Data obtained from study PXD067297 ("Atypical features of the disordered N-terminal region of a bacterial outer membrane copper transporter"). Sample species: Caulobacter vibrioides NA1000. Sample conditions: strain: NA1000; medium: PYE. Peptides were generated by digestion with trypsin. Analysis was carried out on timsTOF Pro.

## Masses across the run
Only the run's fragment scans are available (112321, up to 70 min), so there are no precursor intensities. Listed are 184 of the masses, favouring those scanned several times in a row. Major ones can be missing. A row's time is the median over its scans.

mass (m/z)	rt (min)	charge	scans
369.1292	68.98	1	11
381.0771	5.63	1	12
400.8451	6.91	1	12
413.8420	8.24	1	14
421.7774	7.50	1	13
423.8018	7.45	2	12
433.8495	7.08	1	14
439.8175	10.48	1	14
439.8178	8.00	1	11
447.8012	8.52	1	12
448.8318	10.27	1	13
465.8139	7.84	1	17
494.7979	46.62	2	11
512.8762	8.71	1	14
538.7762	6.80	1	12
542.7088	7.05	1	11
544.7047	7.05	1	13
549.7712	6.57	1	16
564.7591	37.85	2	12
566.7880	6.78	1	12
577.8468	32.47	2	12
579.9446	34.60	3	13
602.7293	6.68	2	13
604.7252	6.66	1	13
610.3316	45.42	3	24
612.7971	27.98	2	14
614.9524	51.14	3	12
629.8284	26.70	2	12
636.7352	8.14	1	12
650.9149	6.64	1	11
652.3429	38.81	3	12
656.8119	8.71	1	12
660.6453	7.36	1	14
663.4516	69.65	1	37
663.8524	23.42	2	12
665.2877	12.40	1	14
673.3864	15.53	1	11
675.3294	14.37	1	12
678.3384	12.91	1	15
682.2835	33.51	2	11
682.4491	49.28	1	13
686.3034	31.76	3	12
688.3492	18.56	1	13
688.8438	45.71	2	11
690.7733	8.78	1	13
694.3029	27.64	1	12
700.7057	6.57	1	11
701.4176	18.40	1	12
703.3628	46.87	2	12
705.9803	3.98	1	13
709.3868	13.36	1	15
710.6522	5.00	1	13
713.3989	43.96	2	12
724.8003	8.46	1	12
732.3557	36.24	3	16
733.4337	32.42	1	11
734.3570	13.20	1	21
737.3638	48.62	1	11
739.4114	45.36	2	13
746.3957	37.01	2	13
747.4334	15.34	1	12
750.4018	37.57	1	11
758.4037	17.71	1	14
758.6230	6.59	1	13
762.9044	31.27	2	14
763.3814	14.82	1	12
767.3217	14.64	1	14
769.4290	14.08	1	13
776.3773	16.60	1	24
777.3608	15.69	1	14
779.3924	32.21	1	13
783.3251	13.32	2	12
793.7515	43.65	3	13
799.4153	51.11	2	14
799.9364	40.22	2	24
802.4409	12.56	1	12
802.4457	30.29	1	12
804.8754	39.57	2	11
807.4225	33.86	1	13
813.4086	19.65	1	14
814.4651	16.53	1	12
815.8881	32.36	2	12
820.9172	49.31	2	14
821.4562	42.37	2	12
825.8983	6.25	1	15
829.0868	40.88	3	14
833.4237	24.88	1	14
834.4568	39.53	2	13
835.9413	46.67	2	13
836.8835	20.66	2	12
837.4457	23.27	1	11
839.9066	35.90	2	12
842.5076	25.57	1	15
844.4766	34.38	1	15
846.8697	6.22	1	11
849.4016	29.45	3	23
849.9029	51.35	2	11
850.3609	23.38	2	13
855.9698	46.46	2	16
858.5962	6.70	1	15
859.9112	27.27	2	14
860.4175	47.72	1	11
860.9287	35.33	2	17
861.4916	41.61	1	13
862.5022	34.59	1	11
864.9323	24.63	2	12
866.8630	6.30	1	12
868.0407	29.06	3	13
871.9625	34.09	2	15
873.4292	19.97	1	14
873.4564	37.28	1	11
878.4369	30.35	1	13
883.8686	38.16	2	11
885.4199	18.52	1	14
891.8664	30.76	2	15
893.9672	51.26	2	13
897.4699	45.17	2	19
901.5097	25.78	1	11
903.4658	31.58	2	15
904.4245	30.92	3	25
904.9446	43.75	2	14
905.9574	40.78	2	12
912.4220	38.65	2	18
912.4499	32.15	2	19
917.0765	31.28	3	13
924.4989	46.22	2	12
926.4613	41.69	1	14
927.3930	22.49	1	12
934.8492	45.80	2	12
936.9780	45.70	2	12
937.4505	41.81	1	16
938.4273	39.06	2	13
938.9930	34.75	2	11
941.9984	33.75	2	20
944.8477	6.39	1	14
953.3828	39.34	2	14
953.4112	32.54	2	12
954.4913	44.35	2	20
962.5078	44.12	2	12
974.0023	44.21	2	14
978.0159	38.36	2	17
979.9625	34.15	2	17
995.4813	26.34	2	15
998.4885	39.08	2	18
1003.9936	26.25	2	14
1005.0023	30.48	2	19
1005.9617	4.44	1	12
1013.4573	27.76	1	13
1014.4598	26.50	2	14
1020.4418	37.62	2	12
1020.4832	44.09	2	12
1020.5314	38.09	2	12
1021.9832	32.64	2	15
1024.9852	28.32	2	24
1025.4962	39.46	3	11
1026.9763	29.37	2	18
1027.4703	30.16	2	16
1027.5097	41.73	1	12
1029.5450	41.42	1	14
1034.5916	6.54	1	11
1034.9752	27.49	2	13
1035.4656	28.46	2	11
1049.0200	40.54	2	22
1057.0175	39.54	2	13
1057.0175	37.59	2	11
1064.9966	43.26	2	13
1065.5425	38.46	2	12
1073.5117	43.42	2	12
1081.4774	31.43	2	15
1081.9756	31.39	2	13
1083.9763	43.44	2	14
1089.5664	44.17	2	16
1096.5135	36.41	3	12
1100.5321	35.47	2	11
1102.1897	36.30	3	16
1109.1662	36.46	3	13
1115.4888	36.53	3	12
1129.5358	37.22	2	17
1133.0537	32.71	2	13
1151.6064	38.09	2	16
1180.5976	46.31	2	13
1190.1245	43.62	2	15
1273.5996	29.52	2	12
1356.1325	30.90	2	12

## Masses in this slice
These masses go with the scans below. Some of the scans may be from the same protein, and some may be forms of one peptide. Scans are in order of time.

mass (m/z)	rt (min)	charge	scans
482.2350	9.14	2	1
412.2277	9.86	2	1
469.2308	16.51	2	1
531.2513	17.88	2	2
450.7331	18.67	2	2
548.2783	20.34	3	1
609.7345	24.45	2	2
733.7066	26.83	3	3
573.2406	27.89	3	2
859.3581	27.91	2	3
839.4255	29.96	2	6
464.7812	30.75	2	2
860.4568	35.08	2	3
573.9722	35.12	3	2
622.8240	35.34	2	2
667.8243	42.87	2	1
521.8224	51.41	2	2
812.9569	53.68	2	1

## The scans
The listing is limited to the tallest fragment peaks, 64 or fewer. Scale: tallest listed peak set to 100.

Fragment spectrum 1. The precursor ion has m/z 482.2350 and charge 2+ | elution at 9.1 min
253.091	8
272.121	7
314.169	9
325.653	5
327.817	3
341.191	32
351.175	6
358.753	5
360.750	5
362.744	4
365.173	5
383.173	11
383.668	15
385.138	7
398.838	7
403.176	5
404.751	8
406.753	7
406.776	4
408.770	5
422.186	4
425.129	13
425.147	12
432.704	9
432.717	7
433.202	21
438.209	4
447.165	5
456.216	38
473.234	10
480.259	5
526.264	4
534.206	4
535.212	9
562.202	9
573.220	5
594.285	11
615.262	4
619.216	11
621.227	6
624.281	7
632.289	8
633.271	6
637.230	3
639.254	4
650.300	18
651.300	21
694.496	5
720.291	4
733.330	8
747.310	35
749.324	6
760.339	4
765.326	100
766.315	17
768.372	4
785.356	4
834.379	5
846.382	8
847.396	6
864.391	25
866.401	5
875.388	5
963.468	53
Interpreted peaks:
m/z 253.091: int. HD
m/z 272.121: int. VDG
m/z 314.169: b3
m/z 325.653: y6 2+
m/z 341.191: y3
m/z 383.173: y7 2+
m/z 432.704: y8 2+
m/z 438.209: y4-H2O
m/z 456.216: y4
m/z 473.234: prec-H2O 2+
m/z 632.289: y6-H2O
m/z 633.271: y6-NH3
m/z 650.300: y6
m/z 747.310: y7-H2O
m/z 760.339: b7
m/z 765.326: y7
m/z 846.382: y8-H2O
m/z 864.391: y8
m/z 963.468: prec
Proposed peptide: VVDGHDHGK
Posterior probability: 99%

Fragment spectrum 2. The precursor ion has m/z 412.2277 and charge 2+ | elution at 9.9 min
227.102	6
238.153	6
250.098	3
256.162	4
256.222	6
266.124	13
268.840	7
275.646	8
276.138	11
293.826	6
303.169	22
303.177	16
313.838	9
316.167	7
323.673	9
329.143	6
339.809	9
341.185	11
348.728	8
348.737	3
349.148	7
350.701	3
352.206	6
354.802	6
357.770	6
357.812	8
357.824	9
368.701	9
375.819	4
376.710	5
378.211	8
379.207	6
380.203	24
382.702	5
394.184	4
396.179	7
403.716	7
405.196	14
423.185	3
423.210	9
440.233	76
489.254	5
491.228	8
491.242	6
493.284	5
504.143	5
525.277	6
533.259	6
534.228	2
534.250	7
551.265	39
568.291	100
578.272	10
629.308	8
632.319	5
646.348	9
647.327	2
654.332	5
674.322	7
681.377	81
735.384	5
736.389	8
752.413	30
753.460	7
Interpreted peaks:
m/z 238.153: b3-H2O
m/z 256.162: b3
m/z 266.124: int. QH
m/z 276.138: y4-NH3 2+
m/z 303.177: y2
m/z 316.167: b6-H2O 2+
m/z 376.710: y6 2+
m/z 379.207: int. LQH
m/z 394.184: int. QHQ
m/z 403.716: prec-NH3 2+
m/z 423.210: y3-NH3
m/z 440.233: y3
m/z 551.265: y4-NH3
m/z 568.291: y4
m/z 632.319: b6-NH3
m/z 681.377: y5
m/z 735.384: y6-NH3
m/z 752.413: y6
Proposed peptide: AALQHQR
Posterior probability: 99%

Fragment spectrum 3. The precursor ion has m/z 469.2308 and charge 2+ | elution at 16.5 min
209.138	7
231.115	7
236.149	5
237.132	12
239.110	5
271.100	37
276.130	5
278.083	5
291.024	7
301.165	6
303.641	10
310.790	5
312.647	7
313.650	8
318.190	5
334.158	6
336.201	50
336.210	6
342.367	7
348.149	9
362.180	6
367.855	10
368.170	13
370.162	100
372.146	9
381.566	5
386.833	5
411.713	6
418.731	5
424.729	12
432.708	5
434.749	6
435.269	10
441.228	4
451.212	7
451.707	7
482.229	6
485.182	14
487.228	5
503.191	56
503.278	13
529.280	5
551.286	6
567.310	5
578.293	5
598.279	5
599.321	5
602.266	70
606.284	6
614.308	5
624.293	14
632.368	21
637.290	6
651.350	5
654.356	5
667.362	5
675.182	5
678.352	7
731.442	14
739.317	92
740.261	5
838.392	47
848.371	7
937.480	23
Interpreted peaks:
m/z 209.138: b4-H2O 2+
m/z 231.115: int. VM
m/z 237.132: int. VH
m/z 271.100: y2
m/z 318.190: b3-H2O
m/z 336.201: b3
m/z 370.162: y6 2+
m/z 372.146: y3
m/z 435.269: b4
m/z 485.182: y4-H2O
m/z 503.191: y4
m/z 602.266: y5
m/z 667.362: b6
m/z 739.317: y6
m/z 838.392: y7
Proposed peptide: VVHVMTHD
Posterior probability: 99%

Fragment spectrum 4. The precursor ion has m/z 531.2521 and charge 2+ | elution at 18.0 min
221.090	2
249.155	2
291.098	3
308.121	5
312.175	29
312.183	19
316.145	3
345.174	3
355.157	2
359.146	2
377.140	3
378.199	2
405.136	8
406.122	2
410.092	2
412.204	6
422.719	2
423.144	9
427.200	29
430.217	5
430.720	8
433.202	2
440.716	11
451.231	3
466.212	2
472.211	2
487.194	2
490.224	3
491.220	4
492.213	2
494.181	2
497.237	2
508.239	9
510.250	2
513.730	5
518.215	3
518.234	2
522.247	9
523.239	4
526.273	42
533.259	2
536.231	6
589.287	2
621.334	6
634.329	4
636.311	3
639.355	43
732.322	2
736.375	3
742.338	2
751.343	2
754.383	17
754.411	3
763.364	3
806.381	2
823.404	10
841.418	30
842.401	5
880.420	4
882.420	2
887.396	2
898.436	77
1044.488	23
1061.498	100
Interpreted peaks:
m/z 221.090: b2
m/z 308.121: b3
m/z 312.175: y2
m/z 405.136: b4-H2O
m/z 412.204: y7-H2O 2+
m/z 423.144: b4
m/z 427.200: y3
m/z 440.716: y8-H2O 2+
m/z 508.239: a5
m/z 518.215: b5-H2O
m/z 522.247: prec-H2O 2+
m/z 526.273: y4
m/z 536.231: b5
m/z 621.334: y5-H2O
m/z 639.355: y5
m/z 732.322: b7-H2O
m/z 736.375: y6-H2O
m/z 754.383: y6
m/z 823.404: y7-H2O
m/z 841.418: y7
m/z 880.420: y8-H2O
m/z 887.396: b8
m/z 898.436: y8
m/z 1061.498: prec
Proposed peptide: YGSDLVDHR
Posterior probability: 99%

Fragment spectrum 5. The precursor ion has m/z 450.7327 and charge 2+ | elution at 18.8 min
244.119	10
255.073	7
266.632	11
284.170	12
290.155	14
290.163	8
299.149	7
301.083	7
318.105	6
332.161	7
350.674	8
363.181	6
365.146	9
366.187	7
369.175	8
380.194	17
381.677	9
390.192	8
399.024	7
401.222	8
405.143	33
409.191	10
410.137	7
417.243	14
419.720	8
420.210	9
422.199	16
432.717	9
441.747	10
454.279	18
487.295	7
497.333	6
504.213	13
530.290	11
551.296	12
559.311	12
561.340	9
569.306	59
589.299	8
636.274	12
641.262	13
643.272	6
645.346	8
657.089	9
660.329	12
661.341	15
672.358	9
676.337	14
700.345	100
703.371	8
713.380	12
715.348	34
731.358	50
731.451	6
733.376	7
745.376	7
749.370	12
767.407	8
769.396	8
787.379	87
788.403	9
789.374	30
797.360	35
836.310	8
Interpreted peaks:
m/z 284.170: y2
m/z 332.161: b3
m/z 350.674: y6 2+
m/z 405.143: int. SMDA
m/z 454.279: y4
m/z 551.296: y5-H2O
m/z 569.306: y5
m/z 700.345: y6
m/z 787.379: y7
Proposed peptide: LSMDAVHK
Posterior probability: 98%

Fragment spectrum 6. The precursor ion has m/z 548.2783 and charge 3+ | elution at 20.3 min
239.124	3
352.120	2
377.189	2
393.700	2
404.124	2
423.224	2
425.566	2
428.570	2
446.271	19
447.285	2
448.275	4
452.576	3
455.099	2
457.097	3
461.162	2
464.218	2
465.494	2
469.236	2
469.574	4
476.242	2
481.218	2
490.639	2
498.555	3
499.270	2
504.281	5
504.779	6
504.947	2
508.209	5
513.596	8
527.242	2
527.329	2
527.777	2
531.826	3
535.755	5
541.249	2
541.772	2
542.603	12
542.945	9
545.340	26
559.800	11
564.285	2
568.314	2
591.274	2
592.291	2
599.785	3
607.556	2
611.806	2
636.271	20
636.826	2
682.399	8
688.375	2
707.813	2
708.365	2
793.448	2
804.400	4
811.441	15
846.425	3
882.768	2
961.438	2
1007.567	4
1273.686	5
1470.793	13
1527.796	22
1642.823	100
Interpreted peaks:
m/z 446.271: y4
m/z 481.218: b9 2+
m/z 504.281: y9 2+
m/z 504.779: y9 2+ M+1
m/z 508.209: b5
m/z 527.329: y5-H2O
m/z 542.603: prec-NH3 3+
m/z 545.340: y5
m/z 559.800: y10-NH3 2+
m/z 568.314: y10 2+
m/z 636.271: b6
m/z 682.399: y6
m/z 811.441: y7
m/z 961.438: b9
m/z 1007.567: y9
m/z 1470.793: y13
m/z 1527.796: y14
m/z 1642.823: prec
Proposed peptide: DGPTHQPVEHVASLR
Posterior probability: 99%

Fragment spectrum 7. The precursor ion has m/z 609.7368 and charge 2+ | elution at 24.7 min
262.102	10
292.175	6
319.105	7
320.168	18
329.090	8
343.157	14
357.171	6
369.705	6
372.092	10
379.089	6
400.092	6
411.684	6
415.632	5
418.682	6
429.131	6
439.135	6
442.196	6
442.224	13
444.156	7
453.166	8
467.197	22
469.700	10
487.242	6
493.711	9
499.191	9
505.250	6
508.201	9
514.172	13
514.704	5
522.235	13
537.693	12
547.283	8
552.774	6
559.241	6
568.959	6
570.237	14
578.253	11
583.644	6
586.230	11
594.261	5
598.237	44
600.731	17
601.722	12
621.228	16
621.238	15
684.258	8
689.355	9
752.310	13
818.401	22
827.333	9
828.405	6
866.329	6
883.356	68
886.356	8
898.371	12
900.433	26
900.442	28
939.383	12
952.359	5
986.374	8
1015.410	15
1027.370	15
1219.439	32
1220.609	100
Interpreted peaks:
m/z 467.197: b5
m/z 499.191: b10-NH3 2+
m/z 598.237: b6
m/z 600.731: prec-H2O 2+
m/z 621.238: y6
m/z 866.329: b9-NH3
m/z 883.356: b9
Proposed peptide: SGHQGMPMGMAD
Posterior probability: 60%
Close rivals: another sequence or form (40%)

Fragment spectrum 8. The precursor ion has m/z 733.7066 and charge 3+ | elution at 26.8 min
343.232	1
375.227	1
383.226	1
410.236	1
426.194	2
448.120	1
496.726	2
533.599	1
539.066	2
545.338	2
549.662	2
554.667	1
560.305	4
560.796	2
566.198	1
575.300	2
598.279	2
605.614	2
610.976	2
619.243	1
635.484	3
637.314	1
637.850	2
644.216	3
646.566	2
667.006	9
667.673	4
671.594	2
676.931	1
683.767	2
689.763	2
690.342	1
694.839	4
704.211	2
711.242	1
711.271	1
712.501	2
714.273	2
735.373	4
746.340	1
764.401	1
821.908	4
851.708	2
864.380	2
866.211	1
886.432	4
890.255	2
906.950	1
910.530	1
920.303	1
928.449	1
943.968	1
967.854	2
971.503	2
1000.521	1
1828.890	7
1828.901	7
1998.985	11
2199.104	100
Interpreted peaks:
m/z 375.227: y3
m/z 410.236: b5-H2O
m/z 545.338: y5
m/z 694.839: b14 2+
m/z 764.401: y14 2+
m/z 821.908: y15 2+
m/z 886.432: y16 2+
m/z 1828.890: y17
m/z 1998.985: y19
m/z 2199.104: prec
Proposed peptide: SIGLGEDGPTHQPVEHVASLR
Posterior probability: 90%

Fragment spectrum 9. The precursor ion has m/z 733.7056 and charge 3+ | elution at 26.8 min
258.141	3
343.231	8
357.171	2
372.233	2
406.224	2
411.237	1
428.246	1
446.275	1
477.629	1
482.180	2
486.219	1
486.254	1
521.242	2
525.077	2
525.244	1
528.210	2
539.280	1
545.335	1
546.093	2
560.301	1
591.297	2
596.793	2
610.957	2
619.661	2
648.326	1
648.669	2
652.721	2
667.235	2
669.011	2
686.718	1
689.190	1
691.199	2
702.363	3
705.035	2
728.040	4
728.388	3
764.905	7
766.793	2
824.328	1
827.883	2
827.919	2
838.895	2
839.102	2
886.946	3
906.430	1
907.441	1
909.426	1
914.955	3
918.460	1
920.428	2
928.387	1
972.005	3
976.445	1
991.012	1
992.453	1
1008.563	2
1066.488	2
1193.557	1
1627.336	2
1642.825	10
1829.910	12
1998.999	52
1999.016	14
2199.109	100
Interpreted peaks:
m/z 258.141: b3
m/z 406.224: y7 2+
m/z 428.246: b5
m/z 446.275: y4
m/z 539.280: b6-H2O
m/z 545.335: y5
m/z 596.793: b12 2+
m/z 728.040: prec-NH3 3+
m/z 827.883: b16 2+
m/z 906.430: y17-NH3 2+
m/z 909.426: b10-H2O
m/z 914.955: y17 2+
m/z 991.012: y19-H2O 2+
m/z 1642.825: y15
m/z 1998.999: y19
m/z 2199.109: prec
Proposed peptide: SIGLGEDGPTHQPVEHVASLR
Posterior probability: 70%
Close rivals: another sequence or form (30%)

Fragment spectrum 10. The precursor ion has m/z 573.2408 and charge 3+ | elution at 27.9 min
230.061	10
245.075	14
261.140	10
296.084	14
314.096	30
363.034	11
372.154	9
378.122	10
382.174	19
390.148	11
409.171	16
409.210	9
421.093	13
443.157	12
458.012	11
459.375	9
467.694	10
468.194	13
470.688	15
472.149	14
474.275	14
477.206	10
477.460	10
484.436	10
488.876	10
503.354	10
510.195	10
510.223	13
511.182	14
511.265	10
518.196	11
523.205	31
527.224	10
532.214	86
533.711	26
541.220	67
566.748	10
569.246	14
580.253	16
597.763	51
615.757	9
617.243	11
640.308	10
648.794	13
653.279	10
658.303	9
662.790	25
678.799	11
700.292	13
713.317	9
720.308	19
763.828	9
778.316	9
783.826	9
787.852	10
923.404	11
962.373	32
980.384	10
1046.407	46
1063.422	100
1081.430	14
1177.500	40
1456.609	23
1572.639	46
Interpreted peaks:
m/z 245.075: y2-NH3
m/z 518.196: b5-H2O
m/z 532.214: b10-H2O 2+
m/z 541.220: b10 2+
m/z 597.763: b11 2+
m/z 700.292: y12-NH3 2+
m/z 962.373: b9-H2O
m/z 980.384: b9
m/z 1063.422: b10-H2O
m/z 1081.430: b10
m/z 1456.609: b13
Proposed peptide: EGDPHSHGYTLFDNE
Posterior probability: 85%
Close rivals: another sequence or form (15%)

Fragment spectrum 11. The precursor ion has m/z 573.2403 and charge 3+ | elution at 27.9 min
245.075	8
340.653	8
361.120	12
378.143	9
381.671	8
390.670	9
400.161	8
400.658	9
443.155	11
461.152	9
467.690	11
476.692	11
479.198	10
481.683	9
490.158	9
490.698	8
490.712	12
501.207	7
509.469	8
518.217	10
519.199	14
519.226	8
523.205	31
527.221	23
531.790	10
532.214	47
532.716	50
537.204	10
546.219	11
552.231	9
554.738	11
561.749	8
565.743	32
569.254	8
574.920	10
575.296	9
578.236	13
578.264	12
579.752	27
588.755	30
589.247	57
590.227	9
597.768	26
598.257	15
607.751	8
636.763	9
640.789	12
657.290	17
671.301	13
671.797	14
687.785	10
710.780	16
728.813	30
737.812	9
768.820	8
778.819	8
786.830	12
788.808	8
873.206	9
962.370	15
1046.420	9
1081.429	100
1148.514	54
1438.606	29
Interpreted peaks:
m/z 245.075: y2-NH3
m/z 400.161: b8-H2O 2+
m/z 490.698: b9 2+
m/z 532.214: b10-H2O 2+
m/z 532.716: b10-H2O 2+ M+1
m/z 588.755: b11-H2O 2+
m/z 597.768: b11 2+
m/z 671.301: b12 2+
m/z 671.797: b12 2+ M+1
m/z 728.813: b13 2+
m/z 962.370: b9-H2O
m/z 1081.429: b10
m/z 1438.606: b13-H2O
Proposed peptide: EGDPHSHGYTLFDNE
Posterior probability: 70%
Close rivals: another sequence or form (30%)

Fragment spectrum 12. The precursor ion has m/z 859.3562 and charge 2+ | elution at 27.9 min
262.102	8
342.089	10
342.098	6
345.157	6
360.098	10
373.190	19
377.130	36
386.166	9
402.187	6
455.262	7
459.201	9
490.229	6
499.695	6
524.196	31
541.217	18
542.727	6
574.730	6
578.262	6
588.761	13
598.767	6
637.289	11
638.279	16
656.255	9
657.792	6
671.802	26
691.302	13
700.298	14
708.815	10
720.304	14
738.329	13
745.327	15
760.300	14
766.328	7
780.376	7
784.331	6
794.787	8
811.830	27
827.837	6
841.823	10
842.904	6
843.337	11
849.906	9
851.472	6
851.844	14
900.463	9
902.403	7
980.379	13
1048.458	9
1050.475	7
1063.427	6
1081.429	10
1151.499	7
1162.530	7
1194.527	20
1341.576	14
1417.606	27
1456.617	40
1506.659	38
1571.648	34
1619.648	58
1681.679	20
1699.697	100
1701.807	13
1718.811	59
Same neutral mass as scan 10, in a different charge state and at about the same time. Recurring here: that scan's b9, b10, b10 2+ and b13.
Interpreted peaks:
m/z 262.102: y2
m/z 360.098: y3-NH3
m/z 377.130: y3
m/z 459.201: int. HGYT
m/z 490.229: int. LFDN
m/z 524.196: y4
m/z 541.217: b10 2+
m/z 588.761: b11-H2O 2+
m/z 637.289: y5
m/z 700.298: y12-NH3 2+
m/z 708.815: y12 2+
m/z 738.329: y6
m/z 760.300: b7
m/z 766.328: y13 2+
m/z 980.379: b9
m/z 1063.427: b10-H2O
m/z 1081.429: b10
m/z 1194.527: b11
m/z 1341.576: b12
m/z 1456.617: b13
m/z 1571.648: y14-NH3
Proposed peptide: EGDPHSHGYTLFDNE
Posterior probability: 99%

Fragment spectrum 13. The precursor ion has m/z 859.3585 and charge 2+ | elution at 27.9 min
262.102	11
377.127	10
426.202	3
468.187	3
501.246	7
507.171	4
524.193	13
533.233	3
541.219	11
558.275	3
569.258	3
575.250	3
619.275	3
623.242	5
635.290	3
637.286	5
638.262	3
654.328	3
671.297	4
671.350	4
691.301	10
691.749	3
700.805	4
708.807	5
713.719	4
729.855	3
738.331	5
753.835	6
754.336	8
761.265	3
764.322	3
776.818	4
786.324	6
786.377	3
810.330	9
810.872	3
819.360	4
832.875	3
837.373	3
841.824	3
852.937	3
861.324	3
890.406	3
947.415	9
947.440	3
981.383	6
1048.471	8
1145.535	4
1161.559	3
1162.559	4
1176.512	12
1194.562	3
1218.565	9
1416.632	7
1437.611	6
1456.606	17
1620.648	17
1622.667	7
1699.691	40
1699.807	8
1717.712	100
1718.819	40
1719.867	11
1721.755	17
The same precursor as scan 12 and at about the same time. Recurring here: scan 12's b10 2+, b13, y2, y3, y4, y5, y6 and y12 2+.
Interpreted peaks:
m/z 262.102: y2
m/z 377.127: y3
m/z 507.171: y4-NH3
m/z 524.193: y4
m/z 541.219: b10 2+
m/z 619.275: y5-H2O
m/z 623.242: b6
m/z 637.286: y5
m/z 671.297: b12 2+
m/z 708.807: y12 2+
m/z 738.331: y6
m/z 776.818: b14-H2O 2+
m/z 786.324: y14-NH3 2+
m/z 1176.512: b11-H2O
m/z 1416.632: y12
m/z 1456.606: b13
m/z 1717.712: prec
Proposed peptide: EGDPHSHGYTLFDNE
Posterior probability: 99%

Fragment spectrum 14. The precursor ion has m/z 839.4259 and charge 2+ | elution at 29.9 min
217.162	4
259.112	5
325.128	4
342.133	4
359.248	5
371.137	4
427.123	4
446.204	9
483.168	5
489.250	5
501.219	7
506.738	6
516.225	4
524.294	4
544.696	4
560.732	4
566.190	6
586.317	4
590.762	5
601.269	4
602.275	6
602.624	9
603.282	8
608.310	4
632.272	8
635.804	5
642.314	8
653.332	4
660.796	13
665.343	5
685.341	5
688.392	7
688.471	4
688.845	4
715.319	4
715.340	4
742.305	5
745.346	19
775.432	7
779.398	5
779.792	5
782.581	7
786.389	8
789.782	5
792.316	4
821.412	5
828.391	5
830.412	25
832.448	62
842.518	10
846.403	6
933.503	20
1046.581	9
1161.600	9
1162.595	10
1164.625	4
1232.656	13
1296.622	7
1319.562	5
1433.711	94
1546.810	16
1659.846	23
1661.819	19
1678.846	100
Interpreted peaks:
m/z 446.204: b5
m/z 608.310: y12-NH3 2+
m/z 632.272: b7
m/z 688.392: y6
m/z 688.845: y14 2+
m/z 745.346: b8
m/z 775.432: y7
m/z 828.391: b9-H2O
m/z 830.412: prec-H2O 2+
m/z 832.448: y8
m/z 846.403: b9
m/z 933.503: y9
m/z 1046.581: y10
m/z 1161.600: y11
m/z 1162.595: y11 M+1
m/z 1232.656: y12
m/z 1433.711: y15
m/z 1546.810: y16
Proposed peptide: MIGGSADLTGSNNTLVK
Posterior probability: 99%

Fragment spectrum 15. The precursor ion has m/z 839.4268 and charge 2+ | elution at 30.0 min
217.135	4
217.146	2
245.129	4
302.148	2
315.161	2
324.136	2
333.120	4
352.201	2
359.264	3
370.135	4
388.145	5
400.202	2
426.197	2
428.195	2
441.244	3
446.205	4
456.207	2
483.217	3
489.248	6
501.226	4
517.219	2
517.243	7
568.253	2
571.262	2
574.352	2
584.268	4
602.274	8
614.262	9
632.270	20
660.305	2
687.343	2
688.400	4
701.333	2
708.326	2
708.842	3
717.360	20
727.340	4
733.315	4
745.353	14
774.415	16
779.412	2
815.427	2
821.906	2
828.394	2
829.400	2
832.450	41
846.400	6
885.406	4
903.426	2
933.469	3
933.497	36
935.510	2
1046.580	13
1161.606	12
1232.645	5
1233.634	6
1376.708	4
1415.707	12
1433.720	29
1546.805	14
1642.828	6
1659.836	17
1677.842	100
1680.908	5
The same precursor as scan 14 and at about the same time. Recurring here: scan 14's y6, y8, y9, y10, y11, y12, y15 and y16.
Interpreted peaks:
m/z 217.135: a2
m/z 245.129: b2
m/z 359.264: y3
m/z 428.195: b5-H2O
m/z 446.205: b5
m/z 489.248: a6
m/z 517.243: b6
m/z 574.352: y5
m/z 614.262: b7-H2O
m/z 632.270: b7
m/z 688.400: y6
m/z 717.360: y15 2+
m/z 727.340: b8-H2O
m/z 745.353: b8
m/z 815.427: y8-NH3
m/z 828.394: b9-H2O
m/z 832.450: y8
m/z 846.400: b9
m/z 885.406: b10-H2O
m/z 903.426: b10
m/z 933.497: y9
m/z 1046.580: y10
m/z 1161.606: y11
m/z 1232.645: y12
m/z 1376.708: y14
m/z 1415.707: y15-H2O
m/z 1433.720: y15
m/z 1546.805: y16
m/z 1677.842: prec
Proposed peptide: MIGGSADLTGSNNTLVK
Posterior probability: 99%

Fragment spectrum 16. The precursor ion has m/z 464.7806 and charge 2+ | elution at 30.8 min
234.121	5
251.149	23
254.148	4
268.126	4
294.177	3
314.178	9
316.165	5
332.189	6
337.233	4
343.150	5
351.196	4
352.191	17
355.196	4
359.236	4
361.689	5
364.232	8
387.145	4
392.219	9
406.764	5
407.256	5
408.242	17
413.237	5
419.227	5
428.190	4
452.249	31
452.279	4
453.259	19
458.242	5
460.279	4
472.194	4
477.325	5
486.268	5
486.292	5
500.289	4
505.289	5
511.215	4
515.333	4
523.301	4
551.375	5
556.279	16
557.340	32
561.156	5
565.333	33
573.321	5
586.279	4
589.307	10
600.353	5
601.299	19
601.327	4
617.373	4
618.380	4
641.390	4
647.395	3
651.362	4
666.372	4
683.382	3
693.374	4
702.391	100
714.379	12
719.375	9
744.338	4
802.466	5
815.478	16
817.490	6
Interpreted peaks:
m/z 294.177: y2
m/z 351.196: y3
m/z 364.232: b3
m/z 408.242: y7 2+
m/z 419.227: int. LTGF
m/z 452.249: y4
m/z 477.325: b4
m/z 565.333: y5
m/z 617.373: b6-H2O
m/z 702.391: y6
m/z 815.478: y7
Proposed peptide: LLHLTGFK
Posterior probability: 99%

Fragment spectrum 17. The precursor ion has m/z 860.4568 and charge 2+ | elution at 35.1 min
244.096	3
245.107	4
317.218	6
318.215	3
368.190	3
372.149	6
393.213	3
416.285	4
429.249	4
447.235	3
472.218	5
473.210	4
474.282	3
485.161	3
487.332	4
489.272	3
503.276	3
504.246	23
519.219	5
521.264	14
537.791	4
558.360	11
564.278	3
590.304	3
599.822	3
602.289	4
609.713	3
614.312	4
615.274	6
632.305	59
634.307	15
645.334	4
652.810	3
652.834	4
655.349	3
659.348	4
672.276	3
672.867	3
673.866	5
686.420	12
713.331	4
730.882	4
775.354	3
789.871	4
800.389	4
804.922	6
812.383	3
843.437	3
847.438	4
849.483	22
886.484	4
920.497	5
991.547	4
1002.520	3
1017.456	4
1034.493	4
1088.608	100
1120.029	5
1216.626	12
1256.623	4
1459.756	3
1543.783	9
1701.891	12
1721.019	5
Interpreted peaks:
m/z 317.218: y3
m/z 368.190: int. QPAA
m/z 372.149: int. DQQ
m/z 416.285: y4
m/z 504.246: b4
m/z 519.219: int. FDQQ
m/z 558.360: y6
m/z 602.289: int. PAAYQA
m/z 615.274: b5-NH3
m/z 632.305: b5
m/z 672.867: y13 2+
m/z 686.420: y7
m/z 800.389: b7
m/z 849.483: y8
m/z 991.547: y10
m/z 1017.456: b9-NH3
m/z 1034.493: b9
m/z 1088.608: y11
m/z 1459.756: y14
Proposed peptide: LFDQQPAAYQAAVIGK
Posterior probability: 99%

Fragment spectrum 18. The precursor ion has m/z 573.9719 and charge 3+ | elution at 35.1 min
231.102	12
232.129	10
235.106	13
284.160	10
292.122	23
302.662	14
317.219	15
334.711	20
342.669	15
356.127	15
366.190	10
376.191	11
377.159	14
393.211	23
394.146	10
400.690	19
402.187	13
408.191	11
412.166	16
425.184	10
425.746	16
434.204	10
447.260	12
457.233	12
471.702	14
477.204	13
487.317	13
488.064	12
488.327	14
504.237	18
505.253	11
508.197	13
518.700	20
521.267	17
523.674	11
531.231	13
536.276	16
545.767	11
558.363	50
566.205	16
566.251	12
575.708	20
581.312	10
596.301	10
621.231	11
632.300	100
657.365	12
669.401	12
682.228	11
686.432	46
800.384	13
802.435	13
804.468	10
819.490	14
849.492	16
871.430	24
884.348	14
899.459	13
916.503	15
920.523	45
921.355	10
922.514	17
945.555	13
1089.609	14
Same neutral mass as scan 17, in a different charge state and at about the same time. The peaks in common include scan 17's b4, b5, b7, y3, y6, y7 and y8.
Interpreted peaks:
m/z 317.219: y3
m/z 376.191: b3
m/z 434.204: int. AAYQ
m/z 487.317: y5
m/z 504.237: b4
m/z 536.276: y15 3+
m/z 558.363: y6
m/z 632.300: b5
m/z 669.401: y7-NH3
m/z 686.432: y7
m/z 800.384: b7
m/z 849.492: y8
m/z 871.430: b8
m/z 920.523: y9
Proposed peptide: LFDQQPAAYQAAVIGK
Posterior probability: 99%

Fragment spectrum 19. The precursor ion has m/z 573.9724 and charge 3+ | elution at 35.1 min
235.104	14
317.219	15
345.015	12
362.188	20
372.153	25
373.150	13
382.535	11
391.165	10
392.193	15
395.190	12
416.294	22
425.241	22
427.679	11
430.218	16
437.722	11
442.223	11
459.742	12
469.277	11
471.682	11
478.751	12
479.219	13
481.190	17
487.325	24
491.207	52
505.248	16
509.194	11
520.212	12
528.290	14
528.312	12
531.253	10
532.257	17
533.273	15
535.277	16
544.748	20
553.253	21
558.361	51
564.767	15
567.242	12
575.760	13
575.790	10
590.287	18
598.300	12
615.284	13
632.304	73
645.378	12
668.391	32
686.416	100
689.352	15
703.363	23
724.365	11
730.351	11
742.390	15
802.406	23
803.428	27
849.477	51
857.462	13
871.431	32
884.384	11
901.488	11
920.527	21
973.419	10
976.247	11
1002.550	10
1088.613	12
The same precursor as scan 18 and at about the same time. Recurring here: that scan's b5, b8, y3, y5, y6, y7, y8 and y9.
Interpreted peaks:
m/z 317.219: y3
m/z 372.153: int. DQQ
m/z 416.294: y4
m/z 425.241: y8 2+
m/z 487.325: y5
m/z 531.253: int. PAAYQ
m/z 558.361: y6
m/z 615.284: b5-NH3
m/z 632.304: b5
m/z 686.416: y7
m/z 849.477: y8
m/z 871.431: b8
m/z 920.527: y9
m/z 1088.613: y11
Proposed peptide: LFDQQPAAYQAAVIGK
Posterior probability: 99%

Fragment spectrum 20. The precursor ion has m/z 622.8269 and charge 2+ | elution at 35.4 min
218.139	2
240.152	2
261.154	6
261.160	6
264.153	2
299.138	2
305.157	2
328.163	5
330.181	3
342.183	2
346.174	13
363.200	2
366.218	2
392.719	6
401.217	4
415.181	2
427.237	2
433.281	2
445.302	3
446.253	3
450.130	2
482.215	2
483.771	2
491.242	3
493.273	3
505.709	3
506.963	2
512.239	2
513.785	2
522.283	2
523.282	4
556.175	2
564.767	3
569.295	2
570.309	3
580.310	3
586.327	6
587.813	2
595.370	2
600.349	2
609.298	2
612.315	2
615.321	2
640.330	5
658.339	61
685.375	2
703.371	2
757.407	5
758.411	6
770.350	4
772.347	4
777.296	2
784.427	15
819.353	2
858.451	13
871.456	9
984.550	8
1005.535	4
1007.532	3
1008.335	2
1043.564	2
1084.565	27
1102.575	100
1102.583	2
Interpreted peaks:
m/z 328.163: int. PFT-H2O
m/z 346.174: int. PFT
m/z 415.181: int. DDIA
m/z 446.253: y4
m/z 640.330: y6-H2O
m/z 658.339: y6
m/z 757.407: y7
m/z 858.451: y8
m/z 1005.535: y9
m/z 1084.565: y10-H2O
m/z 1102.575: y10
Proposed peptide: AAPFTVPDDIAK
Posterior probability: 99%

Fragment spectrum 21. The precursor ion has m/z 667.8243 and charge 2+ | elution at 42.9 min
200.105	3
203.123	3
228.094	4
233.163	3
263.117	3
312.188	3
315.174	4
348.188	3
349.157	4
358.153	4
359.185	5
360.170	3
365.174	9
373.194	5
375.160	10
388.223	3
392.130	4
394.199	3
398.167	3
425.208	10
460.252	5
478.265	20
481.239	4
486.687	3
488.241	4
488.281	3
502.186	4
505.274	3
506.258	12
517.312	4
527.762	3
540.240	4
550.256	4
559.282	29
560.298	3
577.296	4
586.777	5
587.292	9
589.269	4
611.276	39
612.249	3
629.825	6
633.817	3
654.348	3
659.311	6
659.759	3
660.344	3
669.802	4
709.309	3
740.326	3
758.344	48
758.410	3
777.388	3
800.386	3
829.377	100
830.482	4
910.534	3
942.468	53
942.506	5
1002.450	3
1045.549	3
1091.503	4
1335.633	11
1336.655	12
Interpreted peaks:
m/z 228.094: b3-H2O
m/z 425.208: y3
m/z 478.265: a5
m/z 506.258: b5
m/z 540.240: y4
m/z 559.282: b6-H2O
m/z 577.296: b6
m/z 611.276: y5
m/z 659.311: prec-NH3 2+
m/z 740.326: y6-H2O
m/z 758.344: y6
m/z 777.388: b8-H2O
m/z 829.377: y7
m/z 942.468: y8
Proposed peptide: SGTFLAFADYSR
Posterior probability: 99%

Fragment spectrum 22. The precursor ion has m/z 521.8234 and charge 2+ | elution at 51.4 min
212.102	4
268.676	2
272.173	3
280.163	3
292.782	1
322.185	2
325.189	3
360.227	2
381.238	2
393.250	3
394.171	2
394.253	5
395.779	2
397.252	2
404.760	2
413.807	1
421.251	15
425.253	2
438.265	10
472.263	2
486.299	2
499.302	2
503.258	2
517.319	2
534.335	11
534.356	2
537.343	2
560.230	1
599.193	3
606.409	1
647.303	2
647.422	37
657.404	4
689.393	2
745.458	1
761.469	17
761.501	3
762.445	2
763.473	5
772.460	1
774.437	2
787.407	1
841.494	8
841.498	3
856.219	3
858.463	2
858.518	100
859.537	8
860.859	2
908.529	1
Interpreted peaks:
m/z 212.102: int. PN
m/z 322.185: y2
m/z 360.227: int. LVF
m/z 381.238: y6 2+
m/z 421.251: y3
m/z 486.299: y8 2+
m/z 517.319: y4-NH3
m/z 534.335: y4
m/z 647.422: y5
m/z 761.469: y6
m/z 841.494: y7-NH3
m/z 858.518: y7
Proposed peptide: AIPNLLVFR
Posterior probability: 99%

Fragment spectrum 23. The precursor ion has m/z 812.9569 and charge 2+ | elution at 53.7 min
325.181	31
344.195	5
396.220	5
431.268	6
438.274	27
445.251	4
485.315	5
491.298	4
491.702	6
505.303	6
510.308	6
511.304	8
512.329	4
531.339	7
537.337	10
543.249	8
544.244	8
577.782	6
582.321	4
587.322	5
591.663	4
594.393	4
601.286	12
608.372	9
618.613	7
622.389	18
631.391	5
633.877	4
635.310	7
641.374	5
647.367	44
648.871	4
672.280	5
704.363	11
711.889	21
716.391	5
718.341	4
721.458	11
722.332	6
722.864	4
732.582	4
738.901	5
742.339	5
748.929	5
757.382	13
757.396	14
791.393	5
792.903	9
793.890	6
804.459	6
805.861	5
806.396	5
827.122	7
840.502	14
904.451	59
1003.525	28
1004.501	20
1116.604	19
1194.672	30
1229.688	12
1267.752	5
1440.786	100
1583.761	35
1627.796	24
Against scan 22, the neutral mass is about 582.27 Da heavier. Moved by the same mass: scan 22's y2 to 904.451 (y8 here), y3 to 1003.525 (y9 here), y4 to 1116.604 (y10 here), y5 to 1229.688 (y11 here), y7 to 1440.786 (y13 here).
Interpreted peaks:
m/z 396.220: b4
m/z 438.274: int. IPNL
m/z 491.298: b5-H2O
m/z 537.337: int. PNLLV
m/z 594.393: a6
m/z 601.286: y6
m/z 622.389: b6
m/z 711.889: y13-H2O 2+
m/z 721.458: b7
m/z 757.382: y7
m/z 904.451: y8
m/z 1003.525: y9
m/z 1116.604: y10
m/z 1229.688: y11
m/z 1440.786: y13
Proposed peptide: AIPNLLVFRPADAVE
Posterior probability: 99%

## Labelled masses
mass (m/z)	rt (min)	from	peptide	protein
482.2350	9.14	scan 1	VVDGHDHGK	Transketolase (A0A0H3CFS6)
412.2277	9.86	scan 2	AALQHQR	Transketolase (A0A0H3CFS6)
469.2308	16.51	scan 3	VVHVMTHD	Transketolase (A0A0H3CFS6)
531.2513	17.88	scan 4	YGSDLVDHR	Transketolase (A0A0H3CFS6)
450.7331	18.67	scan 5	LSMDAVHK	Transketolase (A0A0H3CFS6)
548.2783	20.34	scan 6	DGPTHQPVEHVASLR	Transketolase (A0A0H3CFS6)
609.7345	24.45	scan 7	SGHQGMPMGMAD (uncertain)	Transketolase (A0A0H3CFS6), if the peptide is right
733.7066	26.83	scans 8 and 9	SIGLGEDGPTHQPVEHVASLR	Transketolase (A0A0H3CFS6)
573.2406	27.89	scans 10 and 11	EGDPHSHGYTLFDNE	Transketolase (A0A0H3CFS6)
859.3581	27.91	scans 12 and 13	EGDPHSHGYTLFDNE	Transketolase (A0A0H3CFS6)
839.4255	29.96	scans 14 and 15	MIGGSADLTGSNNTLVK	Transketolase (A0A0H3CFS6)
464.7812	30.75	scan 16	LLHLTGFK	Transketolase (A0A0H3CFS6)
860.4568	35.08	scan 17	LFDQQPAAYQAAVIGK	Transketolase (A0A0H3CFS6)
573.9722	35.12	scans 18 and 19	LFDQQPAAYQAAVIGK	Transketolase (A0A0H3CFS6)
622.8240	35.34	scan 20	AAPFTVPDDIAK	Transketolase (A0A0H3CFS6)
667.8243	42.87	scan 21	SGTFLAFADYSR	Transketolase (A0A0H3CFS6)
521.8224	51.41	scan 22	AIPNLLVFR	Transketolase (A0A0H3CFS6)
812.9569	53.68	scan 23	AIPNLLVFRPADAVE	Transketolase (A0A0H3CFS6)

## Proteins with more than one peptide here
- Scans 1, 2, 3, 4, 5, 6, 8, 10, 12, 13, 14, 15, 16, 17, 18, 19, 20, 21, 22 and 23: 15 peptides of Transketolase (CCNA_03735, A0A0H3CFS6). These scans cover residues 15-22, 75-82, 139-147, 213-221, 252-266, 278-289, 368-384, 425-436, 449-492, 499-505 and 581-596 of its 653 residues. Scans 7, 9 and 11 may belong here too.